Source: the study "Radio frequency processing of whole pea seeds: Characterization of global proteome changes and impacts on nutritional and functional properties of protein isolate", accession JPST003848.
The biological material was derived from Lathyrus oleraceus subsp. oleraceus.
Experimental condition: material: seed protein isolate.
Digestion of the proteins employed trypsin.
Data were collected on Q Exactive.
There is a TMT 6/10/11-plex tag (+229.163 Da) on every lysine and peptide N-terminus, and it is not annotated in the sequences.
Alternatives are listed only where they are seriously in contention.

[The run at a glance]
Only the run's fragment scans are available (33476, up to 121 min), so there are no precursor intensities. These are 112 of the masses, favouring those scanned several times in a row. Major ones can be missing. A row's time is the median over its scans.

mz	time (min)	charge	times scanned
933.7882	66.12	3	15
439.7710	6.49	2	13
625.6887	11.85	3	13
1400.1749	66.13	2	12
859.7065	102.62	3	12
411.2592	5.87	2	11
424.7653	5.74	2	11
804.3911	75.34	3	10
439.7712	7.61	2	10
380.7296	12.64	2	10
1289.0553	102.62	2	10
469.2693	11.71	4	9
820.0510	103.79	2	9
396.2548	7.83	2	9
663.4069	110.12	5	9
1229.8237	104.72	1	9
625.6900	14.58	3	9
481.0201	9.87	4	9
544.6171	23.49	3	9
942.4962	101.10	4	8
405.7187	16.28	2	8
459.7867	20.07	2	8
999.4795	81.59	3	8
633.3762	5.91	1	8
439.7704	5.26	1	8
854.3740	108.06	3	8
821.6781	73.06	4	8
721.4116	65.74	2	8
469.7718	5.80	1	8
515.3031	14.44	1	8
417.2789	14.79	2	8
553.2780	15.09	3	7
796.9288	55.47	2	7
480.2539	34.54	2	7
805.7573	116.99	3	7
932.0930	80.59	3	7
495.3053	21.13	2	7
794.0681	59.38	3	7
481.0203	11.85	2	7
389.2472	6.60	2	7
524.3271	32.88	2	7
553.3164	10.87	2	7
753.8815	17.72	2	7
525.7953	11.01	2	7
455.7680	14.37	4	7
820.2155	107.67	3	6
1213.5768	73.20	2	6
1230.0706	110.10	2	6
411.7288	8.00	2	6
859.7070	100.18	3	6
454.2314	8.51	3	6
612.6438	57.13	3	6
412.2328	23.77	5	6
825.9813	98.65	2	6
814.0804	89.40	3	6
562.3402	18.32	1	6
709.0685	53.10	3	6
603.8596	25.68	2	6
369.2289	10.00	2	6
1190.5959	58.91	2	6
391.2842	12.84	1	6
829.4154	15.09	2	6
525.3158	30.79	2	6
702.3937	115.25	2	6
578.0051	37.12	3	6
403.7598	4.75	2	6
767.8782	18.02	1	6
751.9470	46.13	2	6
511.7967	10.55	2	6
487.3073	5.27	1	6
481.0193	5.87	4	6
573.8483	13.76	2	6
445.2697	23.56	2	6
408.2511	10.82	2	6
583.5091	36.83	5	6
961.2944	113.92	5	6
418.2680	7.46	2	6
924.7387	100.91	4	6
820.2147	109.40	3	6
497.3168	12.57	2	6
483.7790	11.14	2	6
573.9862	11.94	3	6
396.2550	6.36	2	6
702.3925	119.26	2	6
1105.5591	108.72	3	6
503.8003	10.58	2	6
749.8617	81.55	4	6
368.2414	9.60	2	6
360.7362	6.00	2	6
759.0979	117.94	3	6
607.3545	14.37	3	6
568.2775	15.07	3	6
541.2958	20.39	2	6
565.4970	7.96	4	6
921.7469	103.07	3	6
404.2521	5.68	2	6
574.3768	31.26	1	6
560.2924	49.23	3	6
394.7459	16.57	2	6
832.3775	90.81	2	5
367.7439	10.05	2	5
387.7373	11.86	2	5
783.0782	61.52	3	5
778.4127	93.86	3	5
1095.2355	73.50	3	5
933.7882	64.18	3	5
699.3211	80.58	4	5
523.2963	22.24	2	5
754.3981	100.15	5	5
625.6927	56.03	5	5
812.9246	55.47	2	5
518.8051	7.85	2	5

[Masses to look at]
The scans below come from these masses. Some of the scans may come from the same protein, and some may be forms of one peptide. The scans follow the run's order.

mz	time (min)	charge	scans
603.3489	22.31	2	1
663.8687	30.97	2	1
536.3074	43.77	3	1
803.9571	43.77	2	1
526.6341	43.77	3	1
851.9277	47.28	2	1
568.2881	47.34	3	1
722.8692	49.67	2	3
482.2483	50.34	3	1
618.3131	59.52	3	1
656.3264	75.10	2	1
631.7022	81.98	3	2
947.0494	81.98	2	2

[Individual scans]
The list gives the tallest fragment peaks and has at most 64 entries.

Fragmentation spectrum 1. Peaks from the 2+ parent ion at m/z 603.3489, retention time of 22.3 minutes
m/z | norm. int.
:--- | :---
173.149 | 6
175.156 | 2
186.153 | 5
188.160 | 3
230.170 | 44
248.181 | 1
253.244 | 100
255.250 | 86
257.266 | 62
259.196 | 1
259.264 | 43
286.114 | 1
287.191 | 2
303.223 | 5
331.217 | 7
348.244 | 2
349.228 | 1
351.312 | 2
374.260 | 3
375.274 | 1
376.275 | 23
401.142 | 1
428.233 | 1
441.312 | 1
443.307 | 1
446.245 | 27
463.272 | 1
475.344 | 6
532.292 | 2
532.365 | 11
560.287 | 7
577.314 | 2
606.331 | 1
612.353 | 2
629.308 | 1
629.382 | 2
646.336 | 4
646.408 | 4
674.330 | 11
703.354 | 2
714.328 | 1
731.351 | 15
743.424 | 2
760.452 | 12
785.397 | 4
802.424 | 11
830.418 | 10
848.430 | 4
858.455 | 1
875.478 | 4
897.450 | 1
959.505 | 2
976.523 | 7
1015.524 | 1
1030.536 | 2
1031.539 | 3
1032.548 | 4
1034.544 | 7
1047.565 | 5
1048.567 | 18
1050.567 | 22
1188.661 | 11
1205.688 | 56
Shortlist:
* TDNNGVK, probability 99%
Protein: Outer envelope pore protein 16-2, chloroplastic (KIW84_014402, A0A9D5GZ63)
Explained peaks: 376.275 y1, 475.344 y2, 532.365 y3, 646.408 y4, 760.452 y5, 875.478 y6, 331.217 b1, 446.245 b2, 560.287 b3, 674.330 b4, 731.351 b5, 830.418 b6, 629.382 y4-NH3, 743.424 y5-NH3, 858.455 y6-NH3, 428.233 b2-H2O, 714.328 b5-NH3, 303.223 a1, 532.292 a3, 646.336 a4, 703.354 a5, 802.424 a6, 1205.688 precursor, 286.114 internal NNG, 401.142 internal DNNG, 230.170 tag ion

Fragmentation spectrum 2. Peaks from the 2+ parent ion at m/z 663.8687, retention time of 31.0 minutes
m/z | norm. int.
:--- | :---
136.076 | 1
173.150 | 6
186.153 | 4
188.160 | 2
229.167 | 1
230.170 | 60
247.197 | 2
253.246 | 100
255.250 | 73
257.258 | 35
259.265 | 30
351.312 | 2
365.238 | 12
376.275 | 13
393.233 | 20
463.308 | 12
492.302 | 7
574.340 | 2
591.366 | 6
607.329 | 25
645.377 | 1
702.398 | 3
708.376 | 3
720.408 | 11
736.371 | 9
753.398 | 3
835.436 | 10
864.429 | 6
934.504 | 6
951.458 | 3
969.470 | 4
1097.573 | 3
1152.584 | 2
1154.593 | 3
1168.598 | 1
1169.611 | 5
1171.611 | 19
Shortlist:
* YVDEQSK, probability 99%
Protein: 40S ribosomal protein S16 (KIW84_010238, A0A9D4YMT2)
Explained peaks: 376.275 y1, 463.308 y2, 591.366 y3, 720.408 y4, 835.436 y5, 934.504 y6, 393.233 b1, 492.302 b2, 607.329 b3, 736.371 b4, 864.429 b5, 951.458 b6, 574.340 y3-NH3, 702.398 y4-H2O, 365.238 a1, 708.376 a4, 136.076 Y immonium, 230.170 tag ion

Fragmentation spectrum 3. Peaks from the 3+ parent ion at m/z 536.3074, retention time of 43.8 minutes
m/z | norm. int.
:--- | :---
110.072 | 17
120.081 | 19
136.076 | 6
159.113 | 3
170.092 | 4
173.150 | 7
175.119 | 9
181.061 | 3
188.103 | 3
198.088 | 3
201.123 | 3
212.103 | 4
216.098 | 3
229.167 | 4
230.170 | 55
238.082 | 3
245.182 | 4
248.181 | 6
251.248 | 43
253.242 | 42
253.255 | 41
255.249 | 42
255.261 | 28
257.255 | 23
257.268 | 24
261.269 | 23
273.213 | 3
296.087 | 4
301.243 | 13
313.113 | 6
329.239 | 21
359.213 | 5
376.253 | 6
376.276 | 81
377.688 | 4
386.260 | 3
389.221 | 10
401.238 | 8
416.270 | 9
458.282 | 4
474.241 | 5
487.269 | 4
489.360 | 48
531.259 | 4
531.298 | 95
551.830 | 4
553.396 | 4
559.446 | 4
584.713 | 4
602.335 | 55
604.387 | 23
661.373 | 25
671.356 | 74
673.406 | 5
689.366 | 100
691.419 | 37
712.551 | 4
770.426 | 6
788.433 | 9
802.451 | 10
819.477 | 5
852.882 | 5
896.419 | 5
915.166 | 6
Shortlist:
* VSDASVQSDLK, probability 99%
Protein: Heat shock cognate 70 kDa protein 2 (KIW84_035581, A0A9D4Y1I9)
Explained peaks: 376.276 y1, 489.360 y2, 245.182 y2(2+), 604.387 y3, 691.419 y4, 819.477 y5, 329.239 b1, 416.270 b2, 531.298 b3, 602.335 b4, 689.366 b5, 788.433 b6, 673.406 y4-H2O, 802.451 y5-NH3, 401.238 y5-H2O(2+), 671.356 b5-H2O, 770.426 b6-H2O, 301.243 a1, 661.373 a5, 188.103 internal QS-CO, 198.088 internal QS-H2O, 216.098 internal QS, 230.170 tag ion

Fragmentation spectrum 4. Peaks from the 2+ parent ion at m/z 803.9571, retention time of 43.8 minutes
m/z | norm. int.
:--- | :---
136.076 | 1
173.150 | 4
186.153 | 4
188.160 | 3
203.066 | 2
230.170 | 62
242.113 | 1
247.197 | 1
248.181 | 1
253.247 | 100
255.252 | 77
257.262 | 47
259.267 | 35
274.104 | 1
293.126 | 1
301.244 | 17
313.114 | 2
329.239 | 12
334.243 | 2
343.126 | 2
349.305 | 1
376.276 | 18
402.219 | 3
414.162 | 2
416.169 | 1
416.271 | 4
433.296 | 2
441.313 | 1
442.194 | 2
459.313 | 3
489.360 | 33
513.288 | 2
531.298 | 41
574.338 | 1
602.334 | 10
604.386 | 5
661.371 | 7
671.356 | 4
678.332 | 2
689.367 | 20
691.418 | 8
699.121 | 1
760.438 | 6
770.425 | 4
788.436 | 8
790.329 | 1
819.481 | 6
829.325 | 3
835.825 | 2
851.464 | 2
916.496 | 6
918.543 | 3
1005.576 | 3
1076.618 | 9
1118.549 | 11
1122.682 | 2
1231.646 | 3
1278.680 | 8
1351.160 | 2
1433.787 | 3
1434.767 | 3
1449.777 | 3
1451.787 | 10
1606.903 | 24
The same neutral mass as scan 3, in a different charge state and at about the same time. The peaks in common include scan 3's b4, b5, b6, y1, y2, y3, y4 and y5.
Shortlist:
* VSDASVQSDLK, probability 99%
Protein: Heat shock cognate 70 kDa protein 2 (KIW84_035581, A0A9D4Y1I9)
Explained peaks: 376.276 y1, 489.360 y2, 604.386 y3, 691.418 y4, 819.481 y5, 918.543 y6, 1005.576 y7, 1076.618 y8, 1278.680 y10, 329.239 b1, 416.271 b2, 531.298 b3, 602.334 b4, 689.367 b5, 788.436 b6, 916.496 b7, 1118.549 b9, 1231.646 b10, 513.288 b3-H2O, 671.356 b5-H2O, 770.425 b6-H2O, 301.244 a1, 574.338 a4, 661.371 a5, 760.438 a6, 1606.903 precursor, 274.104 internal SDA, 230.170 tag ion

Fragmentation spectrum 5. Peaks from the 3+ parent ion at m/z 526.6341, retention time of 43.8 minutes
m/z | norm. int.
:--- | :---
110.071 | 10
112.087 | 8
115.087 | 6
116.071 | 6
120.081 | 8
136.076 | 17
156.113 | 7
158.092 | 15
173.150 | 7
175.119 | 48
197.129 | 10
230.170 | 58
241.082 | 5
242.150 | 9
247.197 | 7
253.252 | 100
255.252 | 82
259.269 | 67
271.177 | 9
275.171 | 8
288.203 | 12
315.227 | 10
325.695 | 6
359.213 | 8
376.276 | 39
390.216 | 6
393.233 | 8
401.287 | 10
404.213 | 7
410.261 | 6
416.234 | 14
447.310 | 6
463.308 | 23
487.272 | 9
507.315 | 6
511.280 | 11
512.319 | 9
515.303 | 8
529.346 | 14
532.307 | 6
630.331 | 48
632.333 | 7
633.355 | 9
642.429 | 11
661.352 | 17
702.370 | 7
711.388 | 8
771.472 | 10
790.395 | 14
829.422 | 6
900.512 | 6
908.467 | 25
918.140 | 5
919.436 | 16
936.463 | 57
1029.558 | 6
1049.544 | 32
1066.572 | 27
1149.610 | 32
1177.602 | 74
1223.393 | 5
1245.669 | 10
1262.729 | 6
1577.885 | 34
Shortlist:
* YREEELQLLR, probability 75%
* anything else, probability 25%
Explained peaks: 175.119 y1, 288.203 y2, 401.287 y3, 529.346 y4, 642.429 y5, 771.472 y6, 900.512 y7, 1029.558 y8, 393.233 b1, 275.171 b2(2+), 404.213 b4(2+), 936.463 b5, 1049.544 b6, 1177.602 b7, 158.092 y1-NH3, 271.177 y2-NH3, 512.319 y4-NH3, 532.307 b2-NH3, 661.352 b3-NH3, 790.395 b4-NH3, 919.436 b5-NH3, 908.467 a5, 1149.610 a7, 1577.885 precursor, 112.087 R-NH3 immonium, 136.076 Y immonium, 230.170 tag ion

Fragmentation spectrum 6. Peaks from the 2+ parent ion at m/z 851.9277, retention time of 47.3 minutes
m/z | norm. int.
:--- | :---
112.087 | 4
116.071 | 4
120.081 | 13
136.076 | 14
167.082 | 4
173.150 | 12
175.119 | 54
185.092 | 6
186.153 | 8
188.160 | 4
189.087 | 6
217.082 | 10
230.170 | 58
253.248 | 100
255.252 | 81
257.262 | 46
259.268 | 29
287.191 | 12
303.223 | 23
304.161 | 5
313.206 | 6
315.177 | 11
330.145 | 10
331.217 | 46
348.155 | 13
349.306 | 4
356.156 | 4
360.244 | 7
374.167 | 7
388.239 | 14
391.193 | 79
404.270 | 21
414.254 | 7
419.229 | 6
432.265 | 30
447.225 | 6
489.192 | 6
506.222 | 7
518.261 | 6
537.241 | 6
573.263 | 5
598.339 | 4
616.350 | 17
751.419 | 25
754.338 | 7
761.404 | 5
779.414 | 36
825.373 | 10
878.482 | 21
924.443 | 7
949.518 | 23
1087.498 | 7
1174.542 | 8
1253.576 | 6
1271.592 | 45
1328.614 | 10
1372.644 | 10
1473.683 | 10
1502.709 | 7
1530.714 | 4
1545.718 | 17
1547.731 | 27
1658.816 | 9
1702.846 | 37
Shortlist:
* TTPSYVAFTDSER, probability 99%
Protein: Heat shock cognate 70 kDa protein 2 (KIW84_035581, A0A9D4Y1I9)
Explained peaks: 175.119 y1, 304.161 y2, 391.193 y3, 506.222 y4, 754.338 y6, 825.373 y7, 924.443 y8, 1087.498 y9, 1174.542 y10, 1271.592 y11, 1372.644 y12, 331.217 b1, 432.265 b2, 616.350 b4, 779.414 b5, 878.482 b6, 949.518 b7, 374.167 y3-NH3, 489.192 y4-NH3, 1253.576 y11-H2O, 414.254 b2-H2O, 598.339 b4-H2O, 761.404 b5-H2O, 303.223 a1, 404.270 a2, 751.419 a5, 1702.846 precursor, 167.082 internal PS-H2O, 185.092 internal PS, 189.087 internal TD-CO, 217.082 internal TD, 330.145 internal PSY-H2O, 348.155 internal PSY, 419.229 internal VAFT, 447.225 internal PSYV, 518.261 internal PSYVA, 112.087 R-NH3 immonium, 120.081 F immonium, 136.076 Y immonium, 230.170 tag ion

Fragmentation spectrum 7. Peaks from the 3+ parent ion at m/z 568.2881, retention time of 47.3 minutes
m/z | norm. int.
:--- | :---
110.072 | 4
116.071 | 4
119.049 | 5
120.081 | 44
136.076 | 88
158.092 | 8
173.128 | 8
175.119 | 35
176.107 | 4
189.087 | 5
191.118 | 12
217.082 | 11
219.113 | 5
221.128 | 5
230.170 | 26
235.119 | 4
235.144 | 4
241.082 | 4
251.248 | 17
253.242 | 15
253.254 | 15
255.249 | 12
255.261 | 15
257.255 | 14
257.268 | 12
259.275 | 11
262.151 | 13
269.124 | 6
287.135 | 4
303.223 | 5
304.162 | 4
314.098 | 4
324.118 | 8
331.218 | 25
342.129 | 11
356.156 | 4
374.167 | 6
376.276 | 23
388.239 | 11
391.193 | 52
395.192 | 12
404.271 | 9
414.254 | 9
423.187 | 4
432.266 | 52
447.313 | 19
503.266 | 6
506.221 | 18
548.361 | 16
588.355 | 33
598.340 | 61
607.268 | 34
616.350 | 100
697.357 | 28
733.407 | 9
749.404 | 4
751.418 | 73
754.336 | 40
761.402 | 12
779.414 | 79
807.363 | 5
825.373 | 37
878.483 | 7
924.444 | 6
Same neutral mass as scan 6, in a different charge state and at about the same time. Shared peaks include scan 6's b6, y1, y2, y3, y4, y6, y7 and y8.
Shortlist:
* TTPSYVAFTDSER, probability 99%
Protein: Heat shock cognate 70 kDa protein 2 (KIW84_035581, A0A9D4Y1I9)
Explained peaks: 175.119 y1, 304.162 y2, 391.193 y3, 506.221 y4, 607.268 y5, 754.336 y6, 825.373 y7, 924.444 y8, 331.218 b1, 432.266 b2, 616.350 b4, 779.414 b5, 878.483 b6, 158.092 y1-NH3, 287.135 y2-NH3, 374.167 y3-NH3, 807.363 y7-H2O, 414.254 b2-H2O, 598.340 b4-H2O, 761.402 b5-H2O, 303.223 a1, 404.271 a2, 588.355 a4, 751.418 a5, 189.087 internal TD-CO, 191.118 internal AF-CO, 217.082 internal TD, 219.113 internal AF, 120.081 F immonium, 136.076 Y immonium, 230.170 tag ion

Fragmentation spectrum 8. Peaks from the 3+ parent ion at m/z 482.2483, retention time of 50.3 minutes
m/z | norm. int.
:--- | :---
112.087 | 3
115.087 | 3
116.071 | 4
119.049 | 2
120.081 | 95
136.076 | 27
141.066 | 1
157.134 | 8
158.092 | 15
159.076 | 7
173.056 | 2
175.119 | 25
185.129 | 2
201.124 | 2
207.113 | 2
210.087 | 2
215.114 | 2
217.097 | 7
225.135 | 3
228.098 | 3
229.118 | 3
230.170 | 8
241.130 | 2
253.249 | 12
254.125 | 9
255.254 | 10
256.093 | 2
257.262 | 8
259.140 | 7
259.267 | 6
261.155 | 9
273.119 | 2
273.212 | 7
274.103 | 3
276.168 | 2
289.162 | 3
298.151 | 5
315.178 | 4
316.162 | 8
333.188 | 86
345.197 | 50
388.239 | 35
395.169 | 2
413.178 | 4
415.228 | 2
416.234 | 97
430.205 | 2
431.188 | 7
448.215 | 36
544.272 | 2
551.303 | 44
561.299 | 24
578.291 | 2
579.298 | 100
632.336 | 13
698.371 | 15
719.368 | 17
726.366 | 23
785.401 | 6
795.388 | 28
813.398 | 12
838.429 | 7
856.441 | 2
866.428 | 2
Shortlist:
* DAYFSAIDGTR, probability 99%
Protein: Outer envelope pore protein 16-2, chloroplastic (KIW84_014402, A0A9D5GZ63)
Explained peaks: 175.119 y1, 276.168 y2, 333.188 y3, 448.215 y4, 561.299 y5, 632.336 y6, 719.368 y7, 345.197 b1, 416.234 b2, 579.298 b3, 726.366 b4, 813.398 b5, 158.092 y1-NH3, 259.140 y2-NH3, 315.178 y3-H2O, 316.162 y3-NH3, 430.205 y4-H2O, 431.188 y4-NH3, 544.272 y5-NH3, 795.388 b5-H2O, 388.239 a2, 551.303 a3, 698.371 a4, 785.401 a5, 141.066 internal SA-H2O, 157.134 internal AI-CO, 159.076 internal SA, 173.056 internal DG, 185.129 internal AI, 201.124 internal ID-CO, 229.118 internal ID, 256.093 internal DGT-H2O, 274.103 internal DGT, 112.087 R-NH3 immonium, 120.081 F immonium, 136.076 Y immonium, 230.170 tag ion

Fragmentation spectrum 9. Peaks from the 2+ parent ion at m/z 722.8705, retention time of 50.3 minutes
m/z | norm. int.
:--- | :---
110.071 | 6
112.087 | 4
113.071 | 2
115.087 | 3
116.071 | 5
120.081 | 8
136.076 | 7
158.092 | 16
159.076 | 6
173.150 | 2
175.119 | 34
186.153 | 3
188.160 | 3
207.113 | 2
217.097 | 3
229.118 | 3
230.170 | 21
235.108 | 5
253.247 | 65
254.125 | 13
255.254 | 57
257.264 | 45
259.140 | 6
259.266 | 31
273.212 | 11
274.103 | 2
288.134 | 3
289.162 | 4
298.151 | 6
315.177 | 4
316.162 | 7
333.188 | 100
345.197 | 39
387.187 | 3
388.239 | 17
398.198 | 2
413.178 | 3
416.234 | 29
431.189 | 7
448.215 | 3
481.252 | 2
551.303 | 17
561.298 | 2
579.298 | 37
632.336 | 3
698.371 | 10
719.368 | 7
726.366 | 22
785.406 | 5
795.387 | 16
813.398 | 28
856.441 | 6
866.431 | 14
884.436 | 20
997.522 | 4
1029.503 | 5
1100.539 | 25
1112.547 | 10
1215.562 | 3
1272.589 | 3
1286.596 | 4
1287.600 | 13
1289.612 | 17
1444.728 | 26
Same neutral mass as scan 8, in a different charge state and at about the same time. The peaks in common include scan 8's b4, b5, y1, y3, y4, y5, y6 and y7.
Shortlist:
* DAYFSAIDGTR, probability 99%
Protein: Outer envelope pore protein 16-2, chloroplastic (KIW84_014402, A0A9D5GZ63)
Explained peaks: 175.119 y1, 333.188 y3, 448.215 y4, 561.298 y5, 632.336 y6, 719.368 y7, 866.431 y8, 1029.503 y9, 1100.539 y10, 345.197 b1, 416.234 b2, 579.298 b3, 726.366 b4, 813.398 b5, 884.436 b6, 997.522 b7, 1112.547 b8, 158.092 y1-NH3, 259.140 y2-NH3, 315.177 y3-H2O, 316.162 y3-NH3, 431.189 y4-NH3, 795.387 b5-H2O, 388.239 a2, 551.303 a3, 698.371 a4, 785.406 a5, 856.441 a6, 1444.728 precursor, 159.076 internal SA, 207.113 internal AY-CO, 229.118 internal ID, 235.108 internal AY, 274.103 internal DGT, 387.187 internal SAID, 112.087 R-NH3 immonium, 120.081 F immonium, 136.076 Y immonium, 230.170 tag ion

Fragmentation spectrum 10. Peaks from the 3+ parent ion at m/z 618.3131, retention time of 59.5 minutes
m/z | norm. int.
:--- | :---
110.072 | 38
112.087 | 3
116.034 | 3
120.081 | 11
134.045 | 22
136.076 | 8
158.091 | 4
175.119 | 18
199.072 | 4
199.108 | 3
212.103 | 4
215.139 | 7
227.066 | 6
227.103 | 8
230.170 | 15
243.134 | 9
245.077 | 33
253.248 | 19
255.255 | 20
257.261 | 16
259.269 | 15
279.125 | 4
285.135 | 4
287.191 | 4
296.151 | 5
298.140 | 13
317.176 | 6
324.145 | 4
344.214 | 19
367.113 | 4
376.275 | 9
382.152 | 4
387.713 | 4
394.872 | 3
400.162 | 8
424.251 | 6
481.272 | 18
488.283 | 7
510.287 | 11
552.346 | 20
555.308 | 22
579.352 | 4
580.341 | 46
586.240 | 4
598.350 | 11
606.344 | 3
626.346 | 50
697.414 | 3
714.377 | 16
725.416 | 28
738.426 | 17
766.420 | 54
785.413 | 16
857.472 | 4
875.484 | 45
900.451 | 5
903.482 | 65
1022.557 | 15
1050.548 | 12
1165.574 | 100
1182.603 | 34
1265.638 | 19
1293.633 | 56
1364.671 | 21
Shortlist:
* GHGVWHFDQALLED, probability 99%
Protein: Ferritin (KIW84_076769, A0A9D4W0Q4)
Explained peaks: 134.045 y1, 287.191 b1, 424.251 b2, 481.272 b3, 580.341 b4, 766.420 b5, 903.482 b6, 1050.548 b7, 1165.574 b8, 1293.633 b9, 1364.671 b10, 116.034 y1-H2O, 245.077 y2-H2O, 552.346 a4, 738.426 a5, 875.484 a6, 1022.557 a7, 1265.638 a9, 215.139 internal LE-CO, 243.134 internal LE, 285.135 internal HF, 296.151 internal WH-CO, 324.145 internal WH, 400.162 internal HFD, 586.240 internal WHFD, 110.072 H immonium, 120.081 F immonium, 230.170 tag ion

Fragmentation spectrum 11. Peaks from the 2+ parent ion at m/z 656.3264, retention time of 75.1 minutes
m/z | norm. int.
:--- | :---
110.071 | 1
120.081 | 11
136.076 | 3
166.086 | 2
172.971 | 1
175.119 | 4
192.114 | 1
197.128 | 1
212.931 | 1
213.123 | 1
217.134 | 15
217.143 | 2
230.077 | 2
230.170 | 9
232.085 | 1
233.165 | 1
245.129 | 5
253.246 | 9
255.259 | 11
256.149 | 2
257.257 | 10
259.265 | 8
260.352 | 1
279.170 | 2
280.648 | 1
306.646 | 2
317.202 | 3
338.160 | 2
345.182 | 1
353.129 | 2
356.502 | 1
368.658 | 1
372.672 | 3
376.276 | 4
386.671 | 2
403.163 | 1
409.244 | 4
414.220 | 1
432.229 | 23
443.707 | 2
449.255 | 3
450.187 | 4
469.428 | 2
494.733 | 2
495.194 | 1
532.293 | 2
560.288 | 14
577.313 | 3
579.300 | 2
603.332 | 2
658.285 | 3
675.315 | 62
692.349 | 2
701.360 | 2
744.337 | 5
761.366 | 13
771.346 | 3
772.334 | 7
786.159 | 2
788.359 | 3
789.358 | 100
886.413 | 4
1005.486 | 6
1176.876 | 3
Shortlist: no reliable match

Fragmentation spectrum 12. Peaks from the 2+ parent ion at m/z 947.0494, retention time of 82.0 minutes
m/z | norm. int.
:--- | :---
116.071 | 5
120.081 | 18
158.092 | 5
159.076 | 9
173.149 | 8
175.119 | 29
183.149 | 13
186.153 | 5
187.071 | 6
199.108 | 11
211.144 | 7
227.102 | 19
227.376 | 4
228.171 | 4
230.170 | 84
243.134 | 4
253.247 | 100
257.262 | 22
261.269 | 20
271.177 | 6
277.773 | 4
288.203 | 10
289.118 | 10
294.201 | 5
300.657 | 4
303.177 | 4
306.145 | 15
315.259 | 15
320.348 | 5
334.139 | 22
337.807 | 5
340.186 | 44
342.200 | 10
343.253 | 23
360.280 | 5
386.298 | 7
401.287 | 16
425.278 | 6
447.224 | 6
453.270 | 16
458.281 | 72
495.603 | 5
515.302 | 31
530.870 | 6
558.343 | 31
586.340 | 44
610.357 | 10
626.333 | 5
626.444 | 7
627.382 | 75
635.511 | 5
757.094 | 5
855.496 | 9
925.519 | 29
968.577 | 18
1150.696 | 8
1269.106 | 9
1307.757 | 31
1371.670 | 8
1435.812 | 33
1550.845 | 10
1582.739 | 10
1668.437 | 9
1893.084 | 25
Shortlist:
* IN(deam)GAPIELVEPEILR, probability 99%
Protein: 40S ribosomal protein S16 (KIW84_010238, A0A9D4YMT2)
Explained peaks: 175.119 y1, 288.203 y2, 401.287 y3, 627.382 y5, 855.496 y7, 968.577 y8, 1307.757 y11, 1435.812 y13, 1550.845 y14, 343.253 b1, 458.281 b2, 515.302 b3, 586.340 b4, 925.519 b7, 158.092 y1-NH3, 271.177 y2-NH3, 610.357 y5-NH3, 315.259 a1, 558.343 a4, 1893.084 precursor, 183.149 internal PI-CO, 199.108 internal EP-CO, 211.144 internal PI, 227.102 internal EP, 243.134 internal IE, 340.186 internal PIE, 342.200 internal ELV, 453.270 internal PIEL, 230.170 tag ion

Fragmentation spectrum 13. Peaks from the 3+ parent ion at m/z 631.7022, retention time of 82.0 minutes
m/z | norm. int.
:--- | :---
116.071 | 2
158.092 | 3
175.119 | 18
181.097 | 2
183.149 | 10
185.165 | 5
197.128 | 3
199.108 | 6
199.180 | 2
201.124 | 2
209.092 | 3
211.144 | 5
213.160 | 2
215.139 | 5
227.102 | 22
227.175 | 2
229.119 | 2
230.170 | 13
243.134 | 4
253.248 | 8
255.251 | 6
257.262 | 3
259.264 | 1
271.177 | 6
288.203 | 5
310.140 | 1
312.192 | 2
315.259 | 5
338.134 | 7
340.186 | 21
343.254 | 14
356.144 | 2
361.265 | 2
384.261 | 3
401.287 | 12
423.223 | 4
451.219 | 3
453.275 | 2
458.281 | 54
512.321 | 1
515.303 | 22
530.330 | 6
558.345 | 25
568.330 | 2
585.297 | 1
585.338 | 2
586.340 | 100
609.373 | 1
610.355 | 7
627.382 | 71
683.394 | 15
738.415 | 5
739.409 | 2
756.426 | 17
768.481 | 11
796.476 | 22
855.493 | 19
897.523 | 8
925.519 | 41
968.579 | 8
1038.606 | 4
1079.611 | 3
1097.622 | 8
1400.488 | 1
The same neutral mass as scan 12, at another charge and at about the same time. Shared peaks include scan 12's b4, b7, y1, y2, y3, y5, y7 and y8.
Shortlist:
* IN(deam)GAPIELVEPEILR, probability 99%
Protein: 40S ribosomal protein S16 (KIW84_010238, A0A9D4YMT2)
Explained peaks: 175.119 y1, 288.203 y2, 401.287 y3, 530.330 y4, 627.382 y5, 756.426 y6, 855.493 y7, 968.579 y8, 1097.622 y9, 343.254 b1, 458.281 b2, 515.303 b3, 586.340 b4, 683.394 b5, 796.476 b6, 925.519 b7, 1038.606 b8, 158.092 y1-NH3, 271.177 y2-NH3, 384.261 y3-NH3, 512.321 y4-H2O, 609.373 y5-H2O, 610.355 y5-NH3, 738.415 y6-H2O, 1079.611 y9-H2O, 568.330 b4-H2O, 315.259 a1, 558.345 a4, 768.481 a6, 897.523 a7, 183.149 internal PI-CO, 185.165 internal LV-CO, 199.108 internal EP-CO, 199.180 internal IL-CO, 201.124 internal VE-CO, 209.092 internal EP-H2O, 211.144 internal PI, 213.160 internal LV, 215.139 internal IE-CO, 227.102 internal EP, 227.175 internal IL, 229.119 internal VE, 243.134 internal IE, 338.134 internal EPE-H2O, 340.186 internal PIE, 356.144 internal EPE, 230.170 tag ion

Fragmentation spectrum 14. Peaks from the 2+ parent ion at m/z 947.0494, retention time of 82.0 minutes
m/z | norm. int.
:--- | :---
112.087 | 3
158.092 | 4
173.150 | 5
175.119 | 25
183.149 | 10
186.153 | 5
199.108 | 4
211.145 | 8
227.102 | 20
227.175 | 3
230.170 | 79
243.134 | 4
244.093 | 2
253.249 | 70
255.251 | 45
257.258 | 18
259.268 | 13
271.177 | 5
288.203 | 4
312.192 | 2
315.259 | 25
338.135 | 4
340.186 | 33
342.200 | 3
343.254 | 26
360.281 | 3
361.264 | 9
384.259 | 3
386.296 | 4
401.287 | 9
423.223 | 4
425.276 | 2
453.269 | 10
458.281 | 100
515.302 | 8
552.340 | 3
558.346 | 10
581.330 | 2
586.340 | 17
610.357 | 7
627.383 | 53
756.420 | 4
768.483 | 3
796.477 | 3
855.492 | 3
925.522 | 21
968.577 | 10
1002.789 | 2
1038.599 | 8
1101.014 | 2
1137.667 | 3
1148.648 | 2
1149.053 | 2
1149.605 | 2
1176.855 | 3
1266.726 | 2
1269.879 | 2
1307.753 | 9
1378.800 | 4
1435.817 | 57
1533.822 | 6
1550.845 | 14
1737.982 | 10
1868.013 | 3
Same precursor as scan 12 and at about the same time. The peaks in common include that scan's y2, y3, y5, y7, y8, y11, y13 and y14.
Shortlist:
* IN(deam)GAPIELVEPEILR, probability 99%
Protein: 40S ribosomal protein S16 (KIW84_010238, A0A9D4YMT2)
Explained peaks: 175.119 y1, 288.203 y2, 401.287 y3, 627.383 y5, 756.420 y6, 855.492 y7, 968.577 y8, 1307.753 y11, 1378.800 y12, 1435.817 y13, 1550.845 y14, 343.254 b1, 458.281 b2, 515.302 b3, 586.340 b4, 796.477 b6, 925.522 b7, 1038.599 b8, 1137.667 b9, 158.092 y1-NH3, 271.177 y2-NH3, 384.259 y3-NH3, 610.357 y5-NH3, 1533.822 y14-NH3, 315.259 a1, 558.346 a4, 768.483 a6, 183.149 internal PI-CO, 199.108 internal EP-CO, 211.145 internal PI, 227.102 internal EP, 227.175 internal IL, 243.134 internal IE, 244.093 internal N(deam)GA, 340.186 internal PIE, 342.200 internal ELV, 453.269 internal PIEL, 552.340 internal PIELV, 112.087 R-NH3 immonium, 230.170 tag ion

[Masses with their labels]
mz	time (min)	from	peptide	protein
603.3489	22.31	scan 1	TDNNGVK	Outer envelope pore protein 16-2, chloroplastic (A0A9D5GZ63)
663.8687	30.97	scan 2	YVDEQSK	40S ribosomal protein S16 (A0A9D4YMT2)
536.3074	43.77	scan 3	VSDASVQSDLK	Heat shock cognate 70 kDa protein 2 (A0A9D4Y1I9)
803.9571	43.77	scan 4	VSDASVQSDLK	Heat shock cognate 70 kDa protein 2 (A0A9D4Y1I9)
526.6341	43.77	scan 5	YREEELQLLR (uncertain)	-
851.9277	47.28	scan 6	TTPSYVAFTDSER	Heat shock cognate 70 kDa protein 2 (A0A9D4Y1I9)
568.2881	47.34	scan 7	TTPSYVAFTDSER	Heat shock cognate 70 kDa protein 2 (A0A9D4Y1I9)
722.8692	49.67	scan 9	DAYFSAIDGTR	Outer envelope pore protein 16-2, chloroplastic (A0A9D5GZ63)
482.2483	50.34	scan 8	DAYFSAIDGTR	Outer envelope pore protein 16-2, chloroplastic (A0A9D5GZ63)
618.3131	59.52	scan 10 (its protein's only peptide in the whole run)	GHGVWHFDQALLED	Ferritin (A0A9D4W0Q4) (rests on one peptide)
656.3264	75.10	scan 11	unknown	-
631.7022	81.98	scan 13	IN(deam)GAPIELVEPEILR	40S ribosomal protein S16 (A0A9D4YMT2)
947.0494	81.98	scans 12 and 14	IN(deam)GAPIELVEPEILR	40S ribosomal protein S16 (A0A9D4YMT2)

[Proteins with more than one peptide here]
- Scans 1, 8 and 9: 2 peptides of Outer envelope pore protein 16-2, chloroplastic (KIW84_014402, A0A9D5GZ63). These scans cover residues 79-96 of its 205 residues.
- Scans 2, 12, 13 and 14: 2 peptides of 40S ribosomal protein S16 (KIW84_010238, A0A9D4YMT2). These scans cover residues 48-62 and 113-119 of its 160 residues.
- Scans 3, 4, 6 and 7: 2 peptides of Heat shock cognate 70 kDa protein 2 (KIW84_035581, A0A9D4Y1I9). These scans cover residues 40-52 and 81-91 of its 647 residues.